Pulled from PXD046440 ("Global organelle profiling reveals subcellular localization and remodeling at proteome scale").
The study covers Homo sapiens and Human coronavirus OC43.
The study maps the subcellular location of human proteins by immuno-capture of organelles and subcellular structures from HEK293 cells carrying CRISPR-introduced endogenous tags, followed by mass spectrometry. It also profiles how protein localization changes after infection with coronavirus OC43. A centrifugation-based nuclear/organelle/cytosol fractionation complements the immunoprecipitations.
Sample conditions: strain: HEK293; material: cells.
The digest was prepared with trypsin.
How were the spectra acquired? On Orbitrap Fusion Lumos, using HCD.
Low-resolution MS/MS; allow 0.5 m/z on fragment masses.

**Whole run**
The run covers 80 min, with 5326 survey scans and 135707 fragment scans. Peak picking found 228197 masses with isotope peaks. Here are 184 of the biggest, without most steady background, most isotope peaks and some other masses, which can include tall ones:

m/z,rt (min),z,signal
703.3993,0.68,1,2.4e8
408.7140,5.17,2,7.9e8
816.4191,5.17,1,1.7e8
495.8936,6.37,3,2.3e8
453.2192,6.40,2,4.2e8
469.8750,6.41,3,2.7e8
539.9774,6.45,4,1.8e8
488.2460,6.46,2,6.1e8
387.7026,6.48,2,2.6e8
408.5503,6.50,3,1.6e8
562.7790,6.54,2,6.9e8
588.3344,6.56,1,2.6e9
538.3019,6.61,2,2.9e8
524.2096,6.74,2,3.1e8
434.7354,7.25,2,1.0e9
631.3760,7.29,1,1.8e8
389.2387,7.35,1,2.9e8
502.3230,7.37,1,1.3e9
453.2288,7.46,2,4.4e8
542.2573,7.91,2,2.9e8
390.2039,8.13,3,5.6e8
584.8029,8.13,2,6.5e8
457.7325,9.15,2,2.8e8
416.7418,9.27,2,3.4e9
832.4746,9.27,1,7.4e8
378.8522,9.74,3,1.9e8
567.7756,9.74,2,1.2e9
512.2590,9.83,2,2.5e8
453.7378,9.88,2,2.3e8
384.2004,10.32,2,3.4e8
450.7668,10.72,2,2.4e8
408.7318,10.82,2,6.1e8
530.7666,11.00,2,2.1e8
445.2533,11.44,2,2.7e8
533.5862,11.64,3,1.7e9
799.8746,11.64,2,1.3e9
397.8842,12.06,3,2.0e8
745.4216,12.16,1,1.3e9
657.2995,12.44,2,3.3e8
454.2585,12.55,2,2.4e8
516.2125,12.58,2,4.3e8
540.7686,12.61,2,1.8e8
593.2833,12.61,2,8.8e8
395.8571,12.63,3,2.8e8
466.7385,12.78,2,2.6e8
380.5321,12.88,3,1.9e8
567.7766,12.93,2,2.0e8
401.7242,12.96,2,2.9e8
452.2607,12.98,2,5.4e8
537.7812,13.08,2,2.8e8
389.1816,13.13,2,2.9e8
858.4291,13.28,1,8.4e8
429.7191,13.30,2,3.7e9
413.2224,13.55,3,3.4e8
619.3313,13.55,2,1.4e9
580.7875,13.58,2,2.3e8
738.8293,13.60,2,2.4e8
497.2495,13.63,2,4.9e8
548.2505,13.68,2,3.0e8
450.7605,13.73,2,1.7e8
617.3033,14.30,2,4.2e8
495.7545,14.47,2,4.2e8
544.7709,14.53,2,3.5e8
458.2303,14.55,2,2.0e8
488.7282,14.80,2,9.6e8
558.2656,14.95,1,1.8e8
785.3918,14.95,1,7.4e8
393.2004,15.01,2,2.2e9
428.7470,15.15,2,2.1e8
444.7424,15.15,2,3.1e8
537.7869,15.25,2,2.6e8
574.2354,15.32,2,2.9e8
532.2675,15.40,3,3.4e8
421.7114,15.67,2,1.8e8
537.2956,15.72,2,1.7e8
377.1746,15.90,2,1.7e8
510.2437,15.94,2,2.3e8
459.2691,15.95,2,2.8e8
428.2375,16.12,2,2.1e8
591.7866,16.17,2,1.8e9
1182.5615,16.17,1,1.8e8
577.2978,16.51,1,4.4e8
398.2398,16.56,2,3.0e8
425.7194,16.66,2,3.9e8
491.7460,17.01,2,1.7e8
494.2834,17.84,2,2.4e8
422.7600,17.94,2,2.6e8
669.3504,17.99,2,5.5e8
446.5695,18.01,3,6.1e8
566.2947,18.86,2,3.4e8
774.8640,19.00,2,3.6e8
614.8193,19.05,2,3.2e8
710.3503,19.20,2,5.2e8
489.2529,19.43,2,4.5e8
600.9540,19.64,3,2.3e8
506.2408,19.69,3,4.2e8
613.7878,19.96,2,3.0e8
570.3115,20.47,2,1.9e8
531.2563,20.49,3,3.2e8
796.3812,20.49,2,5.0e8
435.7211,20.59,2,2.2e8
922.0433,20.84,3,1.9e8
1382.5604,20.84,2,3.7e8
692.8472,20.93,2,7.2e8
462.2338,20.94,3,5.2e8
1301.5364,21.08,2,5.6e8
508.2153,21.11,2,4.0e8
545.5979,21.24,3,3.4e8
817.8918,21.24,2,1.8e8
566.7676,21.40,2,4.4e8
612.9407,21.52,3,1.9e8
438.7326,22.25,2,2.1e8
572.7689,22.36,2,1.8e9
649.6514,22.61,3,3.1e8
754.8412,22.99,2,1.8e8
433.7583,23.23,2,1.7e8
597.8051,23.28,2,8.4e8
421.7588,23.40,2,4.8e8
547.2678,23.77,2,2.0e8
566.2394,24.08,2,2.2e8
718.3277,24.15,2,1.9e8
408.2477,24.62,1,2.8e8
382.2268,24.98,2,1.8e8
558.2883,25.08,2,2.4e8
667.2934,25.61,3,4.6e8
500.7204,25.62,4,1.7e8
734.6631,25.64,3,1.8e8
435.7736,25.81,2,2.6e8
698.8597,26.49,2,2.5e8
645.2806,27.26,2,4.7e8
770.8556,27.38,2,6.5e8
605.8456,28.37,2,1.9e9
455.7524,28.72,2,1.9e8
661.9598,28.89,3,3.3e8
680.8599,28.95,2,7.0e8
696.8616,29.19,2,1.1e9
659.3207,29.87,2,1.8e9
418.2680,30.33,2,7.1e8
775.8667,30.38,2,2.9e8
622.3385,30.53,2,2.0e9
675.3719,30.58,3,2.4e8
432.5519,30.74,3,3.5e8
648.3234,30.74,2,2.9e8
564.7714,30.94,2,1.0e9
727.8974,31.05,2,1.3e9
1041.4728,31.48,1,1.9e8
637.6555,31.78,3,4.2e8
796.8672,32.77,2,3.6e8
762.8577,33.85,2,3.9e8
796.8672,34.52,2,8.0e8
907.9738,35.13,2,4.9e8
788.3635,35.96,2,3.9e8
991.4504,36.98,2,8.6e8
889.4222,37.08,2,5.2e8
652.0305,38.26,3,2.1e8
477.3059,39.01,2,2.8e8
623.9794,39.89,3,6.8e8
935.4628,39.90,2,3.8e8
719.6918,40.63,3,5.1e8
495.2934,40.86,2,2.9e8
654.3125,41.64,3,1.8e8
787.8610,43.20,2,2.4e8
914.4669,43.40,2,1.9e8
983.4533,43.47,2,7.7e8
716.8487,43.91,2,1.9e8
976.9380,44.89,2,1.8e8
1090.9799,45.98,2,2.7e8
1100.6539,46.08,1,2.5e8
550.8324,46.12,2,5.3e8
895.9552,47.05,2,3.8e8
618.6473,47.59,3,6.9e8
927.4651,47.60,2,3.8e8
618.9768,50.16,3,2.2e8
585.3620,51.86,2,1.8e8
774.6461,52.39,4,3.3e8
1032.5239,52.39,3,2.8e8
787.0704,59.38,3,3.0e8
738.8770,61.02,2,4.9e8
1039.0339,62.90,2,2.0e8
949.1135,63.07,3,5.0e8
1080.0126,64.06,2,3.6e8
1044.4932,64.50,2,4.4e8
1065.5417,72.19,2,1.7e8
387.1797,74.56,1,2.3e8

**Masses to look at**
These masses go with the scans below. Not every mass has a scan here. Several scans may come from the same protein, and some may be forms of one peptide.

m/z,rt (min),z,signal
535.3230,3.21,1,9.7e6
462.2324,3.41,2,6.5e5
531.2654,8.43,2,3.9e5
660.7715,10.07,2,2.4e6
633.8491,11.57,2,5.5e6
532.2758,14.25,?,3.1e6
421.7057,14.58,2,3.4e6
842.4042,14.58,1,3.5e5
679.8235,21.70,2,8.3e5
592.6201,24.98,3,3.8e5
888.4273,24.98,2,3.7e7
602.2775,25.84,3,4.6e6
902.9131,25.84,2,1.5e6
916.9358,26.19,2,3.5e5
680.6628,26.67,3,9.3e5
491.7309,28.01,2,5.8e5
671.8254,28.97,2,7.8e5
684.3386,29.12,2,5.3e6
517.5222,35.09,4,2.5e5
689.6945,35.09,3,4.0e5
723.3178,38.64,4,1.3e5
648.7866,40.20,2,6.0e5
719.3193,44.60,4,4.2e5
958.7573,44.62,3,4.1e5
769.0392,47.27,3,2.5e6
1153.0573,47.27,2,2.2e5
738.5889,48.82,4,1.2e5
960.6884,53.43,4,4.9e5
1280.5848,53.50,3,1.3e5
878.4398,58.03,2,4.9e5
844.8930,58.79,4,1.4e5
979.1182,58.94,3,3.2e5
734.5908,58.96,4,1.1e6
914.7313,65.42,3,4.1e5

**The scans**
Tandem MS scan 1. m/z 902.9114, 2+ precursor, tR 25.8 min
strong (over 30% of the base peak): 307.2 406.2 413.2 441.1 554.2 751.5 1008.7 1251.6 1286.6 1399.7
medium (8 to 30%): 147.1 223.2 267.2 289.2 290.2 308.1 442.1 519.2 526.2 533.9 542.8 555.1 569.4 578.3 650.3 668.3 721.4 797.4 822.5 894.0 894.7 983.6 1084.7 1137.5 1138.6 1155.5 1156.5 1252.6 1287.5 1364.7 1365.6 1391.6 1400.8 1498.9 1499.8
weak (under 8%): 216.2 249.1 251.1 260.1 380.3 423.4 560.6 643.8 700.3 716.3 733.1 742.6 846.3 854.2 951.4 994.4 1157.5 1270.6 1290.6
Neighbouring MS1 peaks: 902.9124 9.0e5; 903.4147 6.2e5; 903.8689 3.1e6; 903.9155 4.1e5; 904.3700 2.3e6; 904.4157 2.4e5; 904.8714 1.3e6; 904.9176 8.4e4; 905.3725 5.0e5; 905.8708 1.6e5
Ions assigned: y2 = 307.2 | y3 = 406.2 | y4 = 519.2 | y6 = 721.4 | y7 = 822.5 | y8 = 951.4 | y9 = 1008.7 | y11 = 1251.6 | y12 = 1364.7 | y13 2+ = 751.5 | b4 = 441.1 | b5 = 554.2 | b6 = 668.3 | b7 = 797.4 | b8 = 854.2 | b9 = 983.6 | b10 = 1084.7 | b10 2+ = 542.8 | b11 = 1155.5 | b11 2+ = 578.3 | b12 = 1286.6 | b12 2+ = 643.8 | b13 = 1399.7 | b13 2+ = 700.3 | b14 = 1498.9 | y2-H2O = 289.2 | y13-H2O 2+ = 742.6 | a4 = 413.2 | a5 = 526.2 | y1 or a2 = 147.1 | y10 2+ or b11-H2O 2+ = 569.4 | y5 or b6-H2O = 650.3 | y10 or b11-H2O = 1137.5 | precursor-H2O 2+ = 894.0 | b4 M+1 = 442.1 | b5 M+1 = 555.1 | b11 M+1 = 1156.5 | y11 M+1 = 1252.6 | b12 M+1 = 1287.5 | y12 M+1 = 1365.6 | b13 M+1 = 1400.8 | b14 M+1 = 1499.8
Leading candidate: SSEHINEGETAMLVC[Carbamidomethyl]K
Reliability: 0.99

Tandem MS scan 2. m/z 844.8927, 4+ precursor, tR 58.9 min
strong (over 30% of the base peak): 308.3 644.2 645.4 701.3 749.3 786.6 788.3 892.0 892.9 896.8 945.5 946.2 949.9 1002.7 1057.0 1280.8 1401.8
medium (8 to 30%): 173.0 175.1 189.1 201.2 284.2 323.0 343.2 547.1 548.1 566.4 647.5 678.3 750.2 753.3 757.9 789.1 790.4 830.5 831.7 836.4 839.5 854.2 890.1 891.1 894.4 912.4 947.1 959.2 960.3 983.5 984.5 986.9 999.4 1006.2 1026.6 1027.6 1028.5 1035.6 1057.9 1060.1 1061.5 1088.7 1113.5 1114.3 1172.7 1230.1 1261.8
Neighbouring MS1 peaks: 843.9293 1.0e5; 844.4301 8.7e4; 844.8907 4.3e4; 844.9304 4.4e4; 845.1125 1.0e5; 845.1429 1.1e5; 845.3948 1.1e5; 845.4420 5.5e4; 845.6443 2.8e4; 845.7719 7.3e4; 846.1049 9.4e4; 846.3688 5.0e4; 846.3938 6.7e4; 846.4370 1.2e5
Ions assigned: y4 = 547.1 | y5 = 644.2 | y5 2+ = 323.0 | y6 = 830.5 | y7 = 945.5 | y23 3+ = 896.8 | y29 3+ = 1088.7 | b2 = 201.2 | b3-H2O = 284.2 | a2 = 173.0 | a8 = 790.4 | y17 2+ or b18 2+ = 959.2
Leading candidate: LSTAGLFQTDC[Carbamidomethyl]EHADSLAQAAEDDWPPFRK
Reliability: 0.90

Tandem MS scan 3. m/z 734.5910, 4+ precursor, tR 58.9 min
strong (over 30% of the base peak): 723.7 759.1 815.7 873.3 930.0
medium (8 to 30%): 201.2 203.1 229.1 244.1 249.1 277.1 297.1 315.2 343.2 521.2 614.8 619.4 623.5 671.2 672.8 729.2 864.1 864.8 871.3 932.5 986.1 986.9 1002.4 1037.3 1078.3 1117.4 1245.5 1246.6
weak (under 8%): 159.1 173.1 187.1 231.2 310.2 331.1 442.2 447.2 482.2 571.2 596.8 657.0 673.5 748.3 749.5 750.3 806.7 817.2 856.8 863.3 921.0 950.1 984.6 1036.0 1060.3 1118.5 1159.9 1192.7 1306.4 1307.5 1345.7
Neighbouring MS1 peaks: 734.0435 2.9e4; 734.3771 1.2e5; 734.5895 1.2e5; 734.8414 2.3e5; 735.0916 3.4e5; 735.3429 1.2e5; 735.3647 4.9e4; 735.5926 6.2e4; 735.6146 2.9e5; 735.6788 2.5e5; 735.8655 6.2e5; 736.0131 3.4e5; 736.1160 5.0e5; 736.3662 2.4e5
Ions assigned: y2 = 310.2 | y3 = 447.2 | y5 = 671.2 | y7 = 871.3 | y8 = 1002.4 | y9 = 1117.4 | y10 = 1245.5 | y10 2+ = 623.5 | y11 2+ = 672.8 | y12 2+ = 723.7 | y13 2+ = 759.1 | y14 2+ = 815.7 | y15 2+ = 873.3 | y18 2+ = 1037.3 | b2 = 187.1 | b3 = 244.1 | b4 = 343.2 | b6 = 619.4 | b7 = 748.3 | b8 = 863.3 | b10 = 1078.3 | b12 = 1306.4 | y15-H2O 2+ = 864.1 | b10-H2O = 1060.3 | a2 = 159.1 | a4 = 315.2 | y9 M+1 = 1118.5 | y10 M+1 = 1246.6
Leading candidate: ADGVFEEDSQIDIATVQDMLSSHHYK
Reliability: 0.99

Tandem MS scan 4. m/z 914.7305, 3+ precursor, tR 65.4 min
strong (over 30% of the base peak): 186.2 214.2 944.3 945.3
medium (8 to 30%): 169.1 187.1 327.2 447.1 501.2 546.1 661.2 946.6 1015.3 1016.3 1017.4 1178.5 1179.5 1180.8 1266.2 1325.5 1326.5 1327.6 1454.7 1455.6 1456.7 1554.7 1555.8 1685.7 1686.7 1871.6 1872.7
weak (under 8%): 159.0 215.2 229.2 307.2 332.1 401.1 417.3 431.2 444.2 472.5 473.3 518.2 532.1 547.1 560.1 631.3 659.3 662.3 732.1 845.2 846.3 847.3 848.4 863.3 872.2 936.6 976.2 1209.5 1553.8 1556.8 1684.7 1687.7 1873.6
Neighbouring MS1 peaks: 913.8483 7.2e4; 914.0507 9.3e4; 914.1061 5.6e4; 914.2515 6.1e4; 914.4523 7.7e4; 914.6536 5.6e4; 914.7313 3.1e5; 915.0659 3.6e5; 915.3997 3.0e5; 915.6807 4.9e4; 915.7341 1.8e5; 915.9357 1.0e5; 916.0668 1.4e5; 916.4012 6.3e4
Ions assigned: y2 = 307.2 | y3 = 444.2 | y4 = 501.2 | y5 = 661.2 | y6 = 847.3 | y7 = 944.3 | y8 = 1015.3 | y9 = 1178.5 | y10 = 1325.5 | y11 = 1454.7 | y12 = 1553.8 | y13 = 1684.7 | b2 = 214.2 | b3 = 327.2 | b8 = 872.2 | b20-H2O 2+ = 1209.5 | a2 = 186.2 | Imm-W = 159.0 | y5 M+1 = 662.3
Leading candidate: NVLDSEDVWMVEFYAPWC[Carbamidomethyl]GHC[Carbamidomethyl]K
Reliability: 0.99

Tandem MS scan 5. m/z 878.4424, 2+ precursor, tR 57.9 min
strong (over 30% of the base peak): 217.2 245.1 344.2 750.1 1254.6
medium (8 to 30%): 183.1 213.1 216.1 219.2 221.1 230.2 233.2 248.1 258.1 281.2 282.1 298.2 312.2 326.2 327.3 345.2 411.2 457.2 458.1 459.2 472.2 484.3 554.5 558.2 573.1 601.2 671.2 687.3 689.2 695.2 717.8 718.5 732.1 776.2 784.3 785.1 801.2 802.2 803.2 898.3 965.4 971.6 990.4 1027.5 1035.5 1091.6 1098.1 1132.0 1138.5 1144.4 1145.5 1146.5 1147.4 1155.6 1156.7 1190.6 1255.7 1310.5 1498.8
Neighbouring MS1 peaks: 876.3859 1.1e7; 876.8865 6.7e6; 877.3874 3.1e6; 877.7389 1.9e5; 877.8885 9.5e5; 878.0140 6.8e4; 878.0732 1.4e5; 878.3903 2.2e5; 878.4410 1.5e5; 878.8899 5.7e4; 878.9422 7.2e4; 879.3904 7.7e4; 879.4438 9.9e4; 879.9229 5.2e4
Ions assigned: y2 = 248.1 | y3 = 411.2 | y4 = 558.2 | y5 = 671.2 | y6 = 784.3 | y7 = 898.3 | y8 = 1027.5 | y9 = 1155.6 | y10 = 1254.6 | y12 = 1498.8 | y12 2+ = 750.1 | b2 = 258.1 | b5 = 601.2 | y9-NH3 = 1138.5 | b4-H2O = 484.3 | a2 or y2-H2O = 230.2 | y9 M+1 = 1156.7 | y10 M+1 = 1255.7
Leading candidate: WAPFVQENLLM[Oxidation]YTK
Reliability: 0.99

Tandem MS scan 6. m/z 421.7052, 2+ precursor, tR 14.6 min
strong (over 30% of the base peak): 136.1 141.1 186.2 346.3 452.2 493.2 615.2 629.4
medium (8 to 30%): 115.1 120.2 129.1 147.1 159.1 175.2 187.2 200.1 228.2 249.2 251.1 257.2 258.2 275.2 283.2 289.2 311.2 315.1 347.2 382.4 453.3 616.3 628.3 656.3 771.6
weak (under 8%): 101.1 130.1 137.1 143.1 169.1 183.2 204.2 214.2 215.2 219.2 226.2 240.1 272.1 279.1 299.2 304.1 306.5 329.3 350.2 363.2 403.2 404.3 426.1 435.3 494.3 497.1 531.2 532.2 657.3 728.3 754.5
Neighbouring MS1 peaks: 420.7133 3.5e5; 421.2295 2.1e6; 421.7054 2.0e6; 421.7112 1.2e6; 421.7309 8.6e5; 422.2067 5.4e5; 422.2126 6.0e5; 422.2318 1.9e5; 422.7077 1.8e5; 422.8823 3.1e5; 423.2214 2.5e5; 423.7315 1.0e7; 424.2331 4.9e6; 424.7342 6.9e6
Ions assigned: y1 = 147.1 | y2 = 275.2 | y3 = 346.3 | y4 = 493.2 | y5 = 656.3 | y6 = 771.6 | b3 = 350.2 | b4 = 497.1 | y1-H2O = 129.1 | y2-H2O = 257.2 | y2-NH3 = 258.2 | b2-H2O = 169.1 | a2 = 159.1 | Imm-F = 120.2 | Imm-Y = 136.1 | y4 M+1 = 494.3 | y5 M+1 = 657.3
Leading candidate: ADYFAQK
Reliability: 0.99

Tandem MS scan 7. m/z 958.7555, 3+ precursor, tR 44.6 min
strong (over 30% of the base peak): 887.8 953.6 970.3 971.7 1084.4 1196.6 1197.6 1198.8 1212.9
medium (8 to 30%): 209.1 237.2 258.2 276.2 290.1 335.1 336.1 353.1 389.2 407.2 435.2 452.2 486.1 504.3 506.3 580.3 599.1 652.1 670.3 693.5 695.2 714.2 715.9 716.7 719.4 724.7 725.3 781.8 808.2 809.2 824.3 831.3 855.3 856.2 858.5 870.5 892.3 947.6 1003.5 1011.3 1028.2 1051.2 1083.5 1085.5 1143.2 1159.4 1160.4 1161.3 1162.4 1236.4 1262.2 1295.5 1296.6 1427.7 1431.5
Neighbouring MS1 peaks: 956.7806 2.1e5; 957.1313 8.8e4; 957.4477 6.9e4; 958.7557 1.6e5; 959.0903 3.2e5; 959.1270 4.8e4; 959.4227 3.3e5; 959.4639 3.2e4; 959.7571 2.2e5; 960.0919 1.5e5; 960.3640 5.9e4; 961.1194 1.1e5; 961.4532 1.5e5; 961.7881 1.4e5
Ions assigned: y2 = 276.2 | y3 = 389.2 | y4 = 504.3 | y7 = 855.3 | y8 = 970.3 | y9 = 1083.5 | y10 = 1196.6 | y11 = 1295.5 | y14 2+ = 858.5 | b3 = 353.1 | b4 = 452.2 | b8 = 870.5 | b10 = 1028.2 | b11 = 1159.4 | b11 2+ = 580.3 | b13 2+ = 724.7 | b3-H2O = 335.1 | b3-NH3 = 336.1 | b4-NH3 = 435.2 | b10-NH3 = 1011.3 | b13-NH3 = 1431.5 | b13-H2O 2+ = 715.9
Leading candidate: QSHVTSDDTGMC[Carbamidomethyl]EMVLIDHDVDLEK
Reliability: 0.99

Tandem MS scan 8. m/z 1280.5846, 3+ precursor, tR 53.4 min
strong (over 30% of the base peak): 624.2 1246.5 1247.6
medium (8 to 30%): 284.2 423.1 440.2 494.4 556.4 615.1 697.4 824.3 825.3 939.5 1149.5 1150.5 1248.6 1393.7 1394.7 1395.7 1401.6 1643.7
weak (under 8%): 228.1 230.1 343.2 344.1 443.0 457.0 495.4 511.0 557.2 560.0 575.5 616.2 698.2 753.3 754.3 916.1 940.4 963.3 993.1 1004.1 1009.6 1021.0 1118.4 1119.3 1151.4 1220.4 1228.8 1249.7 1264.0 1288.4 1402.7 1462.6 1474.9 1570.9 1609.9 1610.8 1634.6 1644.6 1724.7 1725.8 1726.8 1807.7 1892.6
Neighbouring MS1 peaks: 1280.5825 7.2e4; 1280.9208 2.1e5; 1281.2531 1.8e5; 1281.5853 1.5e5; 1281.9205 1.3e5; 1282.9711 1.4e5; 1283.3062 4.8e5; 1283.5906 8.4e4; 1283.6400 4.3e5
Ions assigned: y2 = 284.2 | y4 = 494.4 | y7 = 824.3 | y8 = 939.5 | y10 = 1149.5 | y10 2+ = 575.5 | y11 = 1246.5 | y11 2+ = 624.2 | y12 = 1393.7 | y14 = 1609.9 | y15 = 1724.7 | y22 2+ = 1220.4 | b2 = 228.1 | b3 = 343.2 | b5 = 556.4 | b4-NH3 = 440.2 | y12 2+ or b7-NH3 = 697.4 | y4 M+1 = 495.4 | b5 M+1 = 557.2 | y7 M+1 = 825.3 | y14 M+1 = 1610.8 | y15 M+1 = 1725.8
Leading candidate: LNDNVSAYC[Carbamidomethyl]LHIAEDDGEVDTDFPPLDSNEPIHK
Reliability: 0.99

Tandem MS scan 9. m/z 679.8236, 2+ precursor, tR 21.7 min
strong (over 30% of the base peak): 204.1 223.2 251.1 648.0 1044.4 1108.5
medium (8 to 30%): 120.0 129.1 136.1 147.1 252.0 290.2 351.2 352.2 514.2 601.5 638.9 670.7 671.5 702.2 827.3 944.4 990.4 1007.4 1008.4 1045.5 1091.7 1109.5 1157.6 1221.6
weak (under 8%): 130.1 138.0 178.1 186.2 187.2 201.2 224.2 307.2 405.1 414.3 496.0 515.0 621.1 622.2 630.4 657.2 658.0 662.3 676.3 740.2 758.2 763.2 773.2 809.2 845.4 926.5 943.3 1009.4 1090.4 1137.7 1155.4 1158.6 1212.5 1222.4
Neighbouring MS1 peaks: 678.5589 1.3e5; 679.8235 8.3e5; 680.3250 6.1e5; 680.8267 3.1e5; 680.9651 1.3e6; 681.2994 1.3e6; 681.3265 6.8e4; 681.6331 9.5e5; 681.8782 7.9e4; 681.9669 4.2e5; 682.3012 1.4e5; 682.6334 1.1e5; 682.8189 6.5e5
Ions assigned: y1 = 147.1 | y2 = 204.1 | y3 = 351.2 | y4 = 514.2 | y6 = 702.2 | y7 = 773.2 | y9 = 1007.4 | y10 = 1108.5 | y11 = 1221.6 | b2 = 251.1 | b3 = 352.2 | b6 = 657.2 | b7 = 758.2 | b8 = 845.4 | b9 = 1008.4 | b10 = 1155.4 | b11 = 1212.5 | y1-H2O = 129.1 | y2-H2O = 186.2 | y10-H2O = 1090.4 | b8-H2O = 827.3 | a2 = 223.2 | b9-H2O or y9-NH3 = 990.4 | precursor-H2O 2+ = 670.7 | Imm-F = 120.0 | Imm-Y = 136.1 | y4 M+1 = 515.0 | b6 M+1 = 658.0 | b9 M+1 = 1009.4 | y10 M+1 = 1109.5 | y11 M+1 = 1222.4
Leading candidate: HLTSM[Oxidation]ATSYFGK
Reliability: 0.99

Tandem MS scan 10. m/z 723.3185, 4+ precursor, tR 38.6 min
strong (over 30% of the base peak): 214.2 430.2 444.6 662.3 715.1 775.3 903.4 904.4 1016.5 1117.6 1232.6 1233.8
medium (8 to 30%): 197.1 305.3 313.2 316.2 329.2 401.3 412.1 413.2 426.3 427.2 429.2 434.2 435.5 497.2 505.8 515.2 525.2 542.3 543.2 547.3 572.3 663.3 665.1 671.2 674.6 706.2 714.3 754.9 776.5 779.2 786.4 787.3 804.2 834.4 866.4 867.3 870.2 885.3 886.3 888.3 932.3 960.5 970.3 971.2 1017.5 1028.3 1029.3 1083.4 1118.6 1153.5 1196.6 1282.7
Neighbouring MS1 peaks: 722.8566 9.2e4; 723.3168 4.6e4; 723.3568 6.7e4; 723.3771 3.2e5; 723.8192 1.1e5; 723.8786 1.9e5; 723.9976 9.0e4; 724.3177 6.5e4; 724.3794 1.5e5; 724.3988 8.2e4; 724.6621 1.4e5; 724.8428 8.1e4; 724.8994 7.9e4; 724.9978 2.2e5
Against scan 7, the neutral mass is about 16.00 Da heavier. The peaks in common include scan 7's b8, b10, y8, y9 and y10. Shifted by that mass, divided by the ion's charge: scan 7's y14 2+ to 866.4.
Ions assigned: y8 = 970.3 | y9 = 1083.4 | y9 2+ = 542.3 | y10 = 1196.6 | y13 2+ = 786.4 | y14 2+ = 866.4 | y15 2+ = 932.3 | y16 2+ = 960.5 | y17 3+ = 674.6 | b8 = 870.2 | b9 = 971.2 | b10 = 1028.3 | b4-H2O = 434.2
Leading candidate: QSHVTSDDTGMC[Carbamidomethyl]EM[Oxidation]VLIDHDVDLEK
Reliability: 0.85

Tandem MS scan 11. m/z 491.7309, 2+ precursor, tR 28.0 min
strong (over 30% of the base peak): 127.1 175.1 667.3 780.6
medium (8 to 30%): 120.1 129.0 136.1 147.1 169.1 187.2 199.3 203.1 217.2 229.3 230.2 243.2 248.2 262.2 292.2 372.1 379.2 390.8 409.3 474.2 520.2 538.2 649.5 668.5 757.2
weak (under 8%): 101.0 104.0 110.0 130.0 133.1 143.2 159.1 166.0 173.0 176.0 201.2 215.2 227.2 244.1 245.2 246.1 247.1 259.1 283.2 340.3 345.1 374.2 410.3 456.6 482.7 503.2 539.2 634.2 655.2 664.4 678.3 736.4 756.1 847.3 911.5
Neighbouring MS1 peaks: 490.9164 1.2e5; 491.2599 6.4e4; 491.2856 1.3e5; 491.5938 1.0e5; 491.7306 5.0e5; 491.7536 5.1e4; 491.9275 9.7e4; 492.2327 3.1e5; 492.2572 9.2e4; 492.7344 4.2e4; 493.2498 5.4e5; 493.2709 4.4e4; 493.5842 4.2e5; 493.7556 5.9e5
Ions assigned: y1 = 147.1 | y2 = 262.2 | y3 = 409.3 | y4 = 538.2 | y5 = 667.3 | y6 = 780.6 | y6 2+ = 390.8 | y7 = 911.5 | b2 = 203.1 | a2 = 175.1 | precursor-H2O 2+ = 482.7 | Imm-M = 104.0 | Imm-F = 120.1 | y3 M+1 = 410.3 | y4 M+1 = 539.2
Leading candidate: AMIEEFDK
Reliability: 0.99

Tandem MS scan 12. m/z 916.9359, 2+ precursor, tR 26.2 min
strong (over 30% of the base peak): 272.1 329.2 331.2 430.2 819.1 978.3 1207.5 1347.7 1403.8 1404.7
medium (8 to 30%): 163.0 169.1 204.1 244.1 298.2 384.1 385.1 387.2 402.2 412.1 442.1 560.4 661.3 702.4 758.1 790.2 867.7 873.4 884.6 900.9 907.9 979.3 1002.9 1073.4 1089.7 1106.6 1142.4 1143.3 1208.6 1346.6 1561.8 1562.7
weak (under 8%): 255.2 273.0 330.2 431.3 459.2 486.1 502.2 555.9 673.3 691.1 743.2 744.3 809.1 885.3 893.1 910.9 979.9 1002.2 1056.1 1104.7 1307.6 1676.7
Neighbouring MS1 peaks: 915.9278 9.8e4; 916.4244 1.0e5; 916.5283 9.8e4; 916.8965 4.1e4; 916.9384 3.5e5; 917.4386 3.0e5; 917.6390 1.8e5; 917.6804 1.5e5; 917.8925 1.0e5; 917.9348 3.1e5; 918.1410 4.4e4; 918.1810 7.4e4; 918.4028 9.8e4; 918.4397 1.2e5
Ions assigned: y3 = 331.2 | y4 = 459.2 | y5 = 560.4 | y6 = 661.3 | y9 = 978.3 | y10 = 1106.6 | y11 = 1207.5 | y13 = 1403.8 | y13 2+ = 702.4 | y15 = 1561.8 | y16 = 1676.7 | b2 = 272.1 | b3 = 329.2 | b4 = 430.2 | b2-NH3 = 255.2 | b4-H2O = 412.1 | a2 = 244.1 | a4 = 402.2 | a13 = 1346.6 | precursor-H2O 2+ = 907.9 | b4 M+1 = 431.3 | y9 M+1 = 979.3 | y11 M+1 = 1208.6 | y13 M+1 = 1404.7 | y15 M+1 = 1562.7
Leading candidate: [Carbamidomethyl]-VDGTPVTQGMETTQPSK
Reliability: 0.70

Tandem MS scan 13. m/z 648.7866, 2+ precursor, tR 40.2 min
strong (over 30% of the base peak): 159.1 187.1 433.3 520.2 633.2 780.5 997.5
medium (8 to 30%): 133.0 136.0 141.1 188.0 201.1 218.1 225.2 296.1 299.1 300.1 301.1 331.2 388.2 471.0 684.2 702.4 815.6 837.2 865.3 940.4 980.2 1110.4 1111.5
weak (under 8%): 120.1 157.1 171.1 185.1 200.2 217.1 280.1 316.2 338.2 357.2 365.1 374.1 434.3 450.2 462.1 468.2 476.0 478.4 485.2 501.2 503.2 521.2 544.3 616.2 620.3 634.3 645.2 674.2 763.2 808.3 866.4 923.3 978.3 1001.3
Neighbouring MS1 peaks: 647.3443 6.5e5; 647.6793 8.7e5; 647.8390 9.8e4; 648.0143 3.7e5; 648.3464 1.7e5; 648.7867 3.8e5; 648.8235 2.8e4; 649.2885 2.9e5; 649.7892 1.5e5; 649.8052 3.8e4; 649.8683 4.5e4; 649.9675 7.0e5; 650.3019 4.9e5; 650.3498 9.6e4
Ions assigned: y1 = 133.0 | y2 = 296.1 | y3 = 433.3 | y4 = 520.2 | y5 = 633.2 | y6 = 780.5 | y7 = 940.4 | y7 2+ = 471.0 | y8 = 997.5 | y9 = 1110.4 | y10 2+ = 620.3 | b2 = 187.1 | b3 = 300.1 | b4 = 357.2 | y4-NH3 = 503.2 | y5-NH3 = 616.2 | y7-NH3 = 923.3 | a2 = 159.1 | Imm-F = 120.1 | Imm-Y = 136.0 | y3 M+1 = 434.3 | y4 M+1 = 521.2 | y5 M+1 = 634.3 | y9 M+1 = 1111.5
Leading candidate: GELGC[Carbamidomethyl]FLSHYN
Reliability: 0.99

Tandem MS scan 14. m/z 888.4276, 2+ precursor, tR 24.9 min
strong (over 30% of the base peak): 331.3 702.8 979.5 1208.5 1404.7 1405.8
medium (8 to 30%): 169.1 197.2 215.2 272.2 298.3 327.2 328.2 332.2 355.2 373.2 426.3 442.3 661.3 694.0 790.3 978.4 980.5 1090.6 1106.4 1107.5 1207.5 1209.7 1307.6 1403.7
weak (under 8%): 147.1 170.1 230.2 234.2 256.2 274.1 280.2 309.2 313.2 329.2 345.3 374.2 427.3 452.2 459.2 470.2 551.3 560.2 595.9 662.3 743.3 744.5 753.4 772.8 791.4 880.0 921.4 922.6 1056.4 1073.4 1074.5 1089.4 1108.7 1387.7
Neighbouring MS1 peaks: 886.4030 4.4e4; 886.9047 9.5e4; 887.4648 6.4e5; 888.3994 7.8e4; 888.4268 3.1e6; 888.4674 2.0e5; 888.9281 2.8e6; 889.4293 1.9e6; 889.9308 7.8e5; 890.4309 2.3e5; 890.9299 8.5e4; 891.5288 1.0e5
Ions assigned: y1 = 147.1 | y2 = 234.2 | y3 = 331.3 | y4 = 459.2 | y5 = 560.2 | y6 = 661.3 | y7 = 790.3 | y8 = 921.4 | y9 = 978.4 | y10 = 1106.4 | y11 = 1207.5 | y13 = 1403.7 | y13 2+ = 702.8 | b2 = 215.2 | b3 = 272.2 | b4 = 373.2 | b5 = 470.2 | y3-H2O = 313.2 | y10-NH3 = 1089.4 | b2-H2O = 197.2 | b4-H2O = 355.2 | b5-H2O = 452.2 | b6-H2O = 551.3 | a4 = 345.3 | a5 or y4-NH3 = 442.3
Leading candidate: VDGTPVTQGMETTQPSK
Reliability: 0.99

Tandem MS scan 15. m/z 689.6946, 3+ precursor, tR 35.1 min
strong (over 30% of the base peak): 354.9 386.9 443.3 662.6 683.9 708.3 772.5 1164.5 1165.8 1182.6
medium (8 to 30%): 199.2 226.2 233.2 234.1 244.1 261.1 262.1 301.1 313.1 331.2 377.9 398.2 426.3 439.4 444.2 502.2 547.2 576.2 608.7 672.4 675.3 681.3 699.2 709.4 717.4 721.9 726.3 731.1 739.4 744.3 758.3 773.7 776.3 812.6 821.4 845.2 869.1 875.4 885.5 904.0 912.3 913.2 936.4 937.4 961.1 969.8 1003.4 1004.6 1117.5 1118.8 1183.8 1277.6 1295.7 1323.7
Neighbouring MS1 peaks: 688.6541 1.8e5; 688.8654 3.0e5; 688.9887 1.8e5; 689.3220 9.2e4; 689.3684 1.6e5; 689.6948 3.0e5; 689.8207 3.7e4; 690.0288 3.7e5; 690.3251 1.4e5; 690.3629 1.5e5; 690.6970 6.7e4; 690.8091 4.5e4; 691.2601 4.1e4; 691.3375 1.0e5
Ions assigned: y4 = 547.2 | y5 = 675.3 | y6 = 772.5 | y6 2+ = 386.9 | y7 = 885.5 | y7 2+ = 443.3 | y11 = 1323.7 | y11 2+ = 662.6 | y12 2+ = 731.1 | y13 2+ = 812.6 | y14 2+ = 869.1 | y16 2+ = 969.8 | b3 = 331.2 | b6 = 744.3 | b10 = 1182.6 | b11 = 1295.7 | b16 2+ = 961.1 | b3-H2O = 313.1 | b6-H2O = 726.3 | b8-H2O = 936.4 | b11-H2O = 1277.6 | y2-H2O or b2-H2O = 226.2 | y2 or b2 = 244.1 | y15 3+ or b15 3+ = 608.7 | b15 2+ or y15 2+ = 912.3 | precursor-H2O 3+ = 683.9 | b8-H2O M+1 = 937.4
Leading candidate: ENSLYHPILDIPQM[Oxidation]RPK
Reliability: 0.90

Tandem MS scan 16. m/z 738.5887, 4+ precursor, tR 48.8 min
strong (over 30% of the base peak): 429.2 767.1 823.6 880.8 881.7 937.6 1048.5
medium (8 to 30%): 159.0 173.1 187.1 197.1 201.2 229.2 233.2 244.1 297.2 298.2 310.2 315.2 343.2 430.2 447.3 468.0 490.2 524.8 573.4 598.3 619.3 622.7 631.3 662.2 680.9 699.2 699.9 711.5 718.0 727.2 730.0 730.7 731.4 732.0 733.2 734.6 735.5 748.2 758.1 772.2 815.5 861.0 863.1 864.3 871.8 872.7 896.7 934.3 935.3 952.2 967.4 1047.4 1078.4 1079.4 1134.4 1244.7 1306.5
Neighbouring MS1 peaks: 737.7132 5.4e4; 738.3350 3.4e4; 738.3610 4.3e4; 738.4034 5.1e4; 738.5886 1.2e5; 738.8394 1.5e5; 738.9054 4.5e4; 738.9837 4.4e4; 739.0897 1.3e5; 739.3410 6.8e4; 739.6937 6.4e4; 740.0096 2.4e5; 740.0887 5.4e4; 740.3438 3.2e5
Relative to scan 3, the neutral mass is about 15.99 Da heavier. The peaks in common include scan 3's b3, b4, b6, b7, b10, b12, y2 and y3. Shifted by that mass, divided by the ion's charge: that scan's y10 2+ to 631.3, y11 2+ to 680.9, y13 2+ to 767.1, y14 2+ to 823.6, y15 2+ to 880.8.
Ions assigned: y2 = 310.2 | y3 = 447.3 | y10 2+ = 631.3 | y11 2+ = 680.9 | y13 2+ = 767.1 | y14 2+ = 823.6 | y15 2+ = 880.8 | y16 2+ = 937.6 | y19 3+ = 735.5 | b2 = 187.1 | b3 = 244.1 | b4 = 343.2 | b5 = 490.2 | b6 = 619.3 | b7 = 748.2 | b10 = 1078.4 | b12 = 1306.5 | b18 2+ = 967.4 | y3-H2O = 429.2 | a2 = 159.0 | a4 = 315.2 | y3-H2O M+1 = 430.2 | b10 M+1 = 1079.4
Leading candidate: ADGVFEEDSQIDIATVQDM[Oxidation]LSSHHYK
Reliability: 0.99

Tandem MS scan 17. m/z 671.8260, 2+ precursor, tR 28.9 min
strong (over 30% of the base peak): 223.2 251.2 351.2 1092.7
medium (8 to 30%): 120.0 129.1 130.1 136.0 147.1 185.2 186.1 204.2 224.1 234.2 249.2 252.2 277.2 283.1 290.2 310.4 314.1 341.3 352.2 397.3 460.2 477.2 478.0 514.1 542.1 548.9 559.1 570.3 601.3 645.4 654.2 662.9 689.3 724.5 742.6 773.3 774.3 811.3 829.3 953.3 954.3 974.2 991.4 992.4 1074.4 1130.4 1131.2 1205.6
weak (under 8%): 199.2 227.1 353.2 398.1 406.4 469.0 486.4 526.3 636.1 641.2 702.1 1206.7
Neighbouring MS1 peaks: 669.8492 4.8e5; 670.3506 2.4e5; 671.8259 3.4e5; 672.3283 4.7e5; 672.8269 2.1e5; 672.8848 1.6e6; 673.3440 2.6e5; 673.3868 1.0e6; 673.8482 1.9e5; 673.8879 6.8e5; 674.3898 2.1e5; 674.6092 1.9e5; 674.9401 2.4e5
Compared with scan 9, this peptide measures about 16.00 Da lighter. The peaks in common include scan 9's b2, b3, y1, y2, y3, y4 and y7. Moved by the same mass: scan 9's b6 to 641.2, b8 to 829.3, y9 to 991.4, y10 to 1092.7, y11 to 1205.6.
Ions assigned: y1 = 147.1 | y2 = 204.2 | y3 = 351.2 | y4 = 514.1 | y5 = 601.3 | y7 = 773.3 | y9 = 991.4 | y10 = 1092.7 | y11 = 1205.6 | b2 = 251.2 | b3 = 352.2 | b5 = 570.3 | b6 = 641.2 | b8 = 829.3 | y1-H2O = 129.1 | b8-H2O = 811.3 | b8-H2O 2+ = 406.4 | a2 = 223.2 | precursor-H2O 2+ = 662.9 | Imm-F = 120.0 | Imm-Y = 136.0 | y11 M+1 = 1206.7
Leading candidate: HLTSMATSYFGK
Reliability: 0.99

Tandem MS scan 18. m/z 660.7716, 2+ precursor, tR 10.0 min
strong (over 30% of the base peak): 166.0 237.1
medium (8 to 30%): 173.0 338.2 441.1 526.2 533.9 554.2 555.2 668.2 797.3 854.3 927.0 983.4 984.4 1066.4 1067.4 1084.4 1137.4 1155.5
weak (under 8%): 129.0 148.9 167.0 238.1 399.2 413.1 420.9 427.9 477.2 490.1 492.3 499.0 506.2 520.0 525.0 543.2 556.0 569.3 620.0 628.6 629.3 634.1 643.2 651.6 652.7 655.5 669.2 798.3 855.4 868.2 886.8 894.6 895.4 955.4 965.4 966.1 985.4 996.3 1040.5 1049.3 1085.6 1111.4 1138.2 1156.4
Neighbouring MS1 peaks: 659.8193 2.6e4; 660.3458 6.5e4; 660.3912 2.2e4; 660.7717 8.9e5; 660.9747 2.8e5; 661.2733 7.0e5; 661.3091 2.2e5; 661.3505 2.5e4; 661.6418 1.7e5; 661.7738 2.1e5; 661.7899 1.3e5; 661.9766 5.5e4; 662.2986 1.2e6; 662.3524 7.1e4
Compared with scan 1, this peptide measures about 484.28 Da lighter. The peaks in common include that scan's b4, b5, b6, b7, b8, b9, b10 and b11. Moved by the same mass: scan 1's y6 to 237.1 (y2 here), y7 to 338.2 (y3 here).
Ions assigned: y1 = 166.0 | y2 = 237.1 | y3 = 338.2 | b4 = 441.1 | b5 = 554.2 | b6 = 668.2 | b7 = 797.3 | b8 = 854.3 | b9 = 983.4 | b10 = 1084.4 | b11 = 1155.5 | y5-H2O = 506.2 | b9-H2O = 965.4 | b10-H2O = 1066.4 | b10-H2O 2+ = 533.9 | b11-H2O = 1137.4 | a4 = 413.1 | a5 = 526.2 | a9 = 955.4 | b5 M+1 = 555.2 | b6 M+1 = 669.2 | b7 M+1 = 798.3 | b8 M+1 = 855.4 | b9 M+1 = 984.4 | b10 M+1 = 1085.6 | b11-H2O M+1 = 1138.2 | b11 M+1 = 1156.4
Leading candidate: SSEHINEGETAM[Oxidation]
Reliability: 0.99

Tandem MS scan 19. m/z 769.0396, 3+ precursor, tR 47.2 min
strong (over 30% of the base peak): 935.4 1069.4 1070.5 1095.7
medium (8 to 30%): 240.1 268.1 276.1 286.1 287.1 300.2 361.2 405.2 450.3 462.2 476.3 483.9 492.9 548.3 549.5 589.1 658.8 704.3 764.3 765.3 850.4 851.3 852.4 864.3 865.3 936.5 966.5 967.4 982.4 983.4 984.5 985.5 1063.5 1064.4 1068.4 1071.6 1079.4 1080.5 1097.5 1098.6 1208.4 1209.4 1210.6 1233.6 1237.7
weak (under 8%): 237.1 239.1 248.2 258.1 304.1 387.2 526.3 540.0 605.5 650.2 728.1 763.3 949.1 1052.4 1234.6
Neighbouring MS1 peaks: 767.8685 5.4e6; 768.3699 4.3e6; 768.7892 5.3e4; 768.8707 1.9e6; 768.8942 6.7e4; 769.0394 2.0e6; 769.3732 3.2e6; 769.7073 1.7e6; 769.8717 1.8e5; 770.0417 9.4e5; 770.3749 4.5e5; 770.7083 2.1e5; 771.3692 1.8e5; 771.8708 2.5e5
Ions assigned: y2 = 276.1 | y3 = 405.2 | y4 = 476.3 | y5 = 589.1 | y6 = 704.3 | y7 = 864.3 | y8 = 935.4 | y9 2+ = 548.3 | y10 = 1208.4 | b9 = 984.5 | b9 2+ = 492.9 | b10 = 1097.5 | y2-H2O = 258.1 | y3-H2O = 387.2 | b2-H2O = 239.1 | b2-NH3 = 240.1 | b7-H2O = 764.3 | b8-NH3 = 852.4 | b9-H2O = 966.5 | a5 = 526.3 | b9-NH3 or y17-H2O 2+ = 967.4 | precursor-H2O 3+ = 763.3 | y7 M+1 = 865.3 | y8 M+1 = 936.5 | b9 M+1 = 985.5 | b10 M+1 = 1098.6 | y10 M+1 = 1209.4
Leading candidate: QKPISIDSDLLC[Carbamidomethyl]AC[Carbamidomethyl]DLAEEK
Reliability: 0.99

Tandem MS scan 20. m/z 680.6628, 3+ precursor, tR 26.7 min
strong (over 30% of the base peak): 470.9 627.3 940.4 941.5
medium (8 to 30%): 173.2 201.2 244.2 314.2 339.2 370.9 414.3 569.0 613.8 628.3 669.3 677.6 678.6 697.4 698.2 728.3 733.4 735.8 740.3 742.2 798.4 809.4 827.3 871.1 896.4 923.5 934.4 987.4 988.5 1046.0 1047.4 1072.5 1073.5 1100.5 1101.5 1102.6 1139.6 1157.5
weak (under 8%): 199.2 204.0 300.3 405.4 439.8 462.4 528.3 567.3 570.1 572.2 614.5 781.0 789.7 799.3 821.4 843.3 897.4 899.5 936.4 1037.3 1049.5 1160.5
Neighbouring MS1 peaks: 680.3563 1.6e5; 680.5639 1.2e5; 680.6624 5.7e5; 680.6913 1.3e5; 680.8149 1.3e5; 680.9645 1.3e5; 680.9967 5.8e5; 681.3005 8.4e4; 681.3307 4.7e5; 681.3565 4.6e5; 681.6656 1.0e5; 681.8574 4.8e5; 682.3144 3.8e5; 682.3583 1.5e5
Ions assigned: y2 = 244.2 | y6 = 728.3 | y7 = 843.3 | y8 = 940.4 | y8 2+ = 470.9 | b5 = 528.3 | b6 = 627.3 | b6 2+ = 314.2 | b7 = 740.3 | b7 2+ = 370.9 | b8 = 827.3 | b9 = 987.4 | b10 = 1100.5 | y8-NH3 = 923.5 | b8-H2O = 809.4 | b8 2+ or b3 = 414.3 | b6 M+1 = 628.3 | y8 M+1 = 941.5 | b9 M+1 = 988.5 | b10 M+1 = 1101.5
Leading candidate: RC[Carbamidomethyl]PGGVLSC[Carbamidomethyl]IPDNNQQPK
Reliability: 0.99

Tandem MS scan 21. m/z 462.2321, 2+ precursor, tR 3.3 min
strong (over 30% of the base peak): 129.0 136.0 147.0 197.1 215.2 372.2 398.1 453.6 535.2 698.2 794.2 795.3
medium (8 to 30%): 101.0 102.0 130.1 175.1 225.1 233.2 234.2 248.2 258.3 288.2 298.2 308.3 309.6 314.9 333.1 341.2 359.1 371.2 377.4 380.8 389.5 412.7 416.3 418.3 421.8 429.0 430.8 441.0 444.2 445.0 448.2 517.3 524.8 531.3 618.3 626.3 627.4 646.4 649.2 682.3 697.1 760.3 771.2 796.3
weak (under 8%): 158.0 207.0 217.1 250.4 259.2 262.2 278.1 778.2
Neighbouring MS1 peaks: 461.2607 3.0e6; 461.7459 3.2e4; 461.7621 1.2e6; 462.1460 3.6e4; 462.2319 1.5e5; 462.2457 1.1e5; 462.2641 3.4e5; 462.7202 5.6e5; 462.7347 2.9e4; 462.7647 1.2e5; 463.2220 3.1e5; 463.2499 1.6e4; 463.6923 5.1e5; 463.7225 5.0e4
Ions assigned: -
Leading candidate: none found

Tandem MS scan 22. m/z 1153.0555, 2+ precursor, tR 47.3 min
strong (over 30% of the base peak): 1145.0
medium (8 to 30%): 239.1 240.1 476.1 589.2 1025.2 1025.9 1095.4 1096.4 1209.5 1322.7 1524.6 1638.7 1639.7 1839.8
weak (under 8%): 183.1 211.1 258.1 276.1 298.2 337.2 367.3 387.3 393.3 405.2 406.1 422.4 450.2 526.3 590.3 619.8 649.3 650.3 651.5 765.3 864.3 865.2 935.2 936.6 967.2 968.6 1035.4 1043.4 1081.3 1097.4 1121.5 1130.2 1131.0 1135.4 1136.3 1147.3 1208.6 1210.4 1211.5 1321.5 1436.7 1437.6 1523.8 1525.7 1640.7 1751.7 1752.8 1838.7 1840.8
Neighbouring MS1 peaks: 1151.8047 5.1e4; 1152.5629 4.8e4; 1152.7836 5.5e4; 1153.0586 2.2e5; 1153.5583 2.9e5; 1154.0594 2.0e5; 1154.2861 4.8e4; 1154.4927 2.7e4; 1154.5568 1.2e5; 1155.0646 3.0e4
Same neutral mass as scan 19, at another charge and at about the same time. Recurring here: that scan's y2, y3, y4, y5, y7, y8 and y10.
Ions assigned: y2 = 276.1 | y3 = 405.2 | y4 = 476.1 | y5 = 589.2 | y7 = 864.3 | y8 = 935.2 | y9 = 1095.4 | y10 = 1208.6 | y11 = 1321.5 | y14 = 1638.7 | y15 = 1751.7 | y16 = 1838.7 | y18 2+ = 1025.2 | y2-H2O = 258.1 | b2-H2O = 239.1 | b2-NH3 = 240.1 | b3-NH3 = 337.2 | b4-NH3 = 450.2 | b6-H2O = 649.3 | b6-NH3 = 650.3 | b7-NH3 = 765.3 | a5 = 526.3 | precursor-NH3 2+ = 1145.0 | y7 M+1 = 865.2 | y9 M+1 = 1096.4
Leading candidate: QKPISIDSDLLC[Carbamidomethyl]AC[Carbamidomethyl]DLAEEK
Reliability: 0.99

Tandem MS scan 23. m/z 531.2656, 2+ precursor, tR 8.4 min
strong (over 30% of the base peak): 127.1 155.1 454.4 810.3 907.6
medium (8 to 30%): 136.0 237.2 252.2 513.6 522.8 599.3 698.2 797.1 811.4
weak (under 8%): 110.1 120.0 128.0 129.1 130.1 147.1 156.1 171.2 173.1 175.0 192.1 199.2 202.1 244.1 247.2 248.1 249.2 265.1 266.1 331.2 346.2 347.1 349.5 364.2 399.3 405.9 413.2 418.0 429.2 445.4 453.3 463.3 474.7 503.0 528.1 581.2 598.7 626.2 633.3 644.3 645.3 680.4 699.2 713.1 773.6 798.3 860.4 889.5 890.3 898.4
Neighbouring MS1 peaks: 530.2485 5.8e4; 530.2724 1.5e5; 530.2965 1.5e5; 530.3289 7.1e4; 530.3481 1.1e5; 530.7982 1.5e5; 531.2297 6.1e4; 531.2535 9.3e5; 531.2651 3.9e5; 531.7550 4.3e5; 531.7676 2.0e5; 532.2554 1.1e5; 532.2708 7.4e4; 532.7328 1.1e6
Ions assigned: y1 = 147.1 | y3 = 413.2 | y4 = 528.1 | y5 = 599.3 | y6 = 698.2 | y7 = 797.1 | y8 = 898.4 | b2 = 265.1 | b3 = 364.2 | b4 = 463.3 | y1-H2O = 129.1 | y5-H2O = 581.2 | y6-H2O = 680.4 | b2-H2O = 247.2 | b3-H2O = 346.2 | a2 = 237.2 | Imm-H = 110.1 | y6 M+1 = 699.2 | y7 M+1 = 798.3
Leading candidate: YTVVADHEK
Reliability: 0.99

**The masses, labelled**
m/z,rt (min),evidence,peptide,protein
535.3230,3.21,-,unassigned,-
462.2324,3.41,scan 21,unassigned,-
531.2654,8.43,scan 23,YTVVADHEK,MCF2L
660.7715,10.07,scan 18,SSEHINEGETAM[Oxidation],BSG
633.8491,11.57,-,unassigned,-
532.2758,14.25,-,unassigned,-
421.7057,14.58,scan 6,ADYFAQK,MAPKAP1
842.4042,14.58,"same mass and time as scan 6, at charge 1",ADYFAQK,MAPKAP1
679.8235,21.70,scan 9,HLTSM[Oxidation]ATSYFGK,TVP23B (or a close relative)
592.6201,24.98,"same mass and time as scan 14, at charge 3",VDGTPVTQGMETTQPSK,-
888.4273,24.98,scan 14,VDGTPVTQGMETTQPSK,-
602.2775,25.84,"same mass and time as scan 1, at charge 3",SSEHINEGETAMLVC[Carbamidomethyl]K,BSG
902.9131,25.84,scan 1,SSEHINEGETAMLVC[Carbamidomethyl]K,BSG
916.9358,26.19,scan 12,[Carbamidomethyl]-VDGTPVTQGMETTQPSK (uncertain),-
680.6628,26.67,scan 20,RC[Carbamidomethyl]PGGVLSC[Carbamidomethyl]IPDNNQQPK,AKAP17A
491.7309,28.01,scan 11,AMIEEFDK,CETN3
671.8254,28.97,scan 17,HLTSMATSYFGK,TVP23B (or a close relative)
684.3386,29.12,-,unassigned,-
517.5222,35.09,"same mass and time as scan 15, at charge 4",ENSLYHPILDIPQM[Oxidation]RPK,RALGAPA1
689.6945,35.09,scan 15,ENSLYHPILDIPQM[Oxidation]RPK,RALGAPA1
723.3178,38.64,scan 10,QSHVTSDDTGMC[Carbamidomethyl]EM[Oxidation]VLIDHDVDLEK,MAPKAP1
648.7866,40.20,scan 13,GELGC[Carbamidomethyl]FLSHYN,COLGALT1
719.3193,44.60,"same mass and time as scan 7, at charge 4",QSHVTSDDTGMC[Carbamidomethyl]EMVLIDHDVDLEK,MAPKAP1
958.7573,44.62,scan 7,QSHVTSDDTGMC[Carbamidomethyl]EMVLIDHDVDLEK,MAPKAP1
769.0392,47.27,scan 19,QKPISIDSDLLC[Carbamidomethyl]AC[Carbamidomethyl]DLAEEK,MAPKAP1
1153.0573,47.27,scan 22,QKPISIDSDLLC[Carbamidomethyl]AC[Carbamidomethyl]DLAEEK,MAPKAP1
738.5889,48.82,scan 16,ADGVFEEDSQIDIATVQDM[Oxidation]LSSHHYK,MAPKAP1
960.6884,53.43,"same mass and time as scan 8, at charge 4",LNDNVSAYC[Carbamidomethyl]LHIAEDDGEVDTDFPPLDSNEPIHK,MAPKAP1
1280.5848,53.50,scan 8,LNDNVSAYC[Carbamidomethyl]LHIAEDDGEVDTDFPPLDSNEPIHK,MAPKAP1
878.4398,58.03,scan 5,WAPFVQENLLM[Oxidation]YTK,SMPD4
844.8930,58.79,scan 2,LSTAGLFQTDC[Carbamidomethyl]EHADSLAQAAEDDWPPFRK,LLGL1
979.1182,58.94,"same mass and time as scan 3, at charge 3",ADGVFEEDSQIDIATVQDMLSSHHYK,MAPKAP1
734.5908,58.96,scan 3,ADGVFEEDSQIDIATVQDMLSSHHYK,MAPKAP1
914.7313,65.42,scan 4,NVLDSEDVWMVEFYAPWC[Carbamidomethyl]GHC[Carbamidomethyl]K,PDIA6

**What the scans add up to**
- Scans 1 and 18: 2 peptides of Basigin (BSG, P35613). These scans cover residues 228-243 of its 385 residues.
- Scans 3, 6, 7, 8, 10, 16, 19 and 22: 5 peptides of Target of rapamycin complex 2 subunit MAPKAP1 (MAPKAP1, Q9BPZ7). These scans cover residues 16-40, 223-256, 359-384, 427-446 and 495-501 of its 522 residues.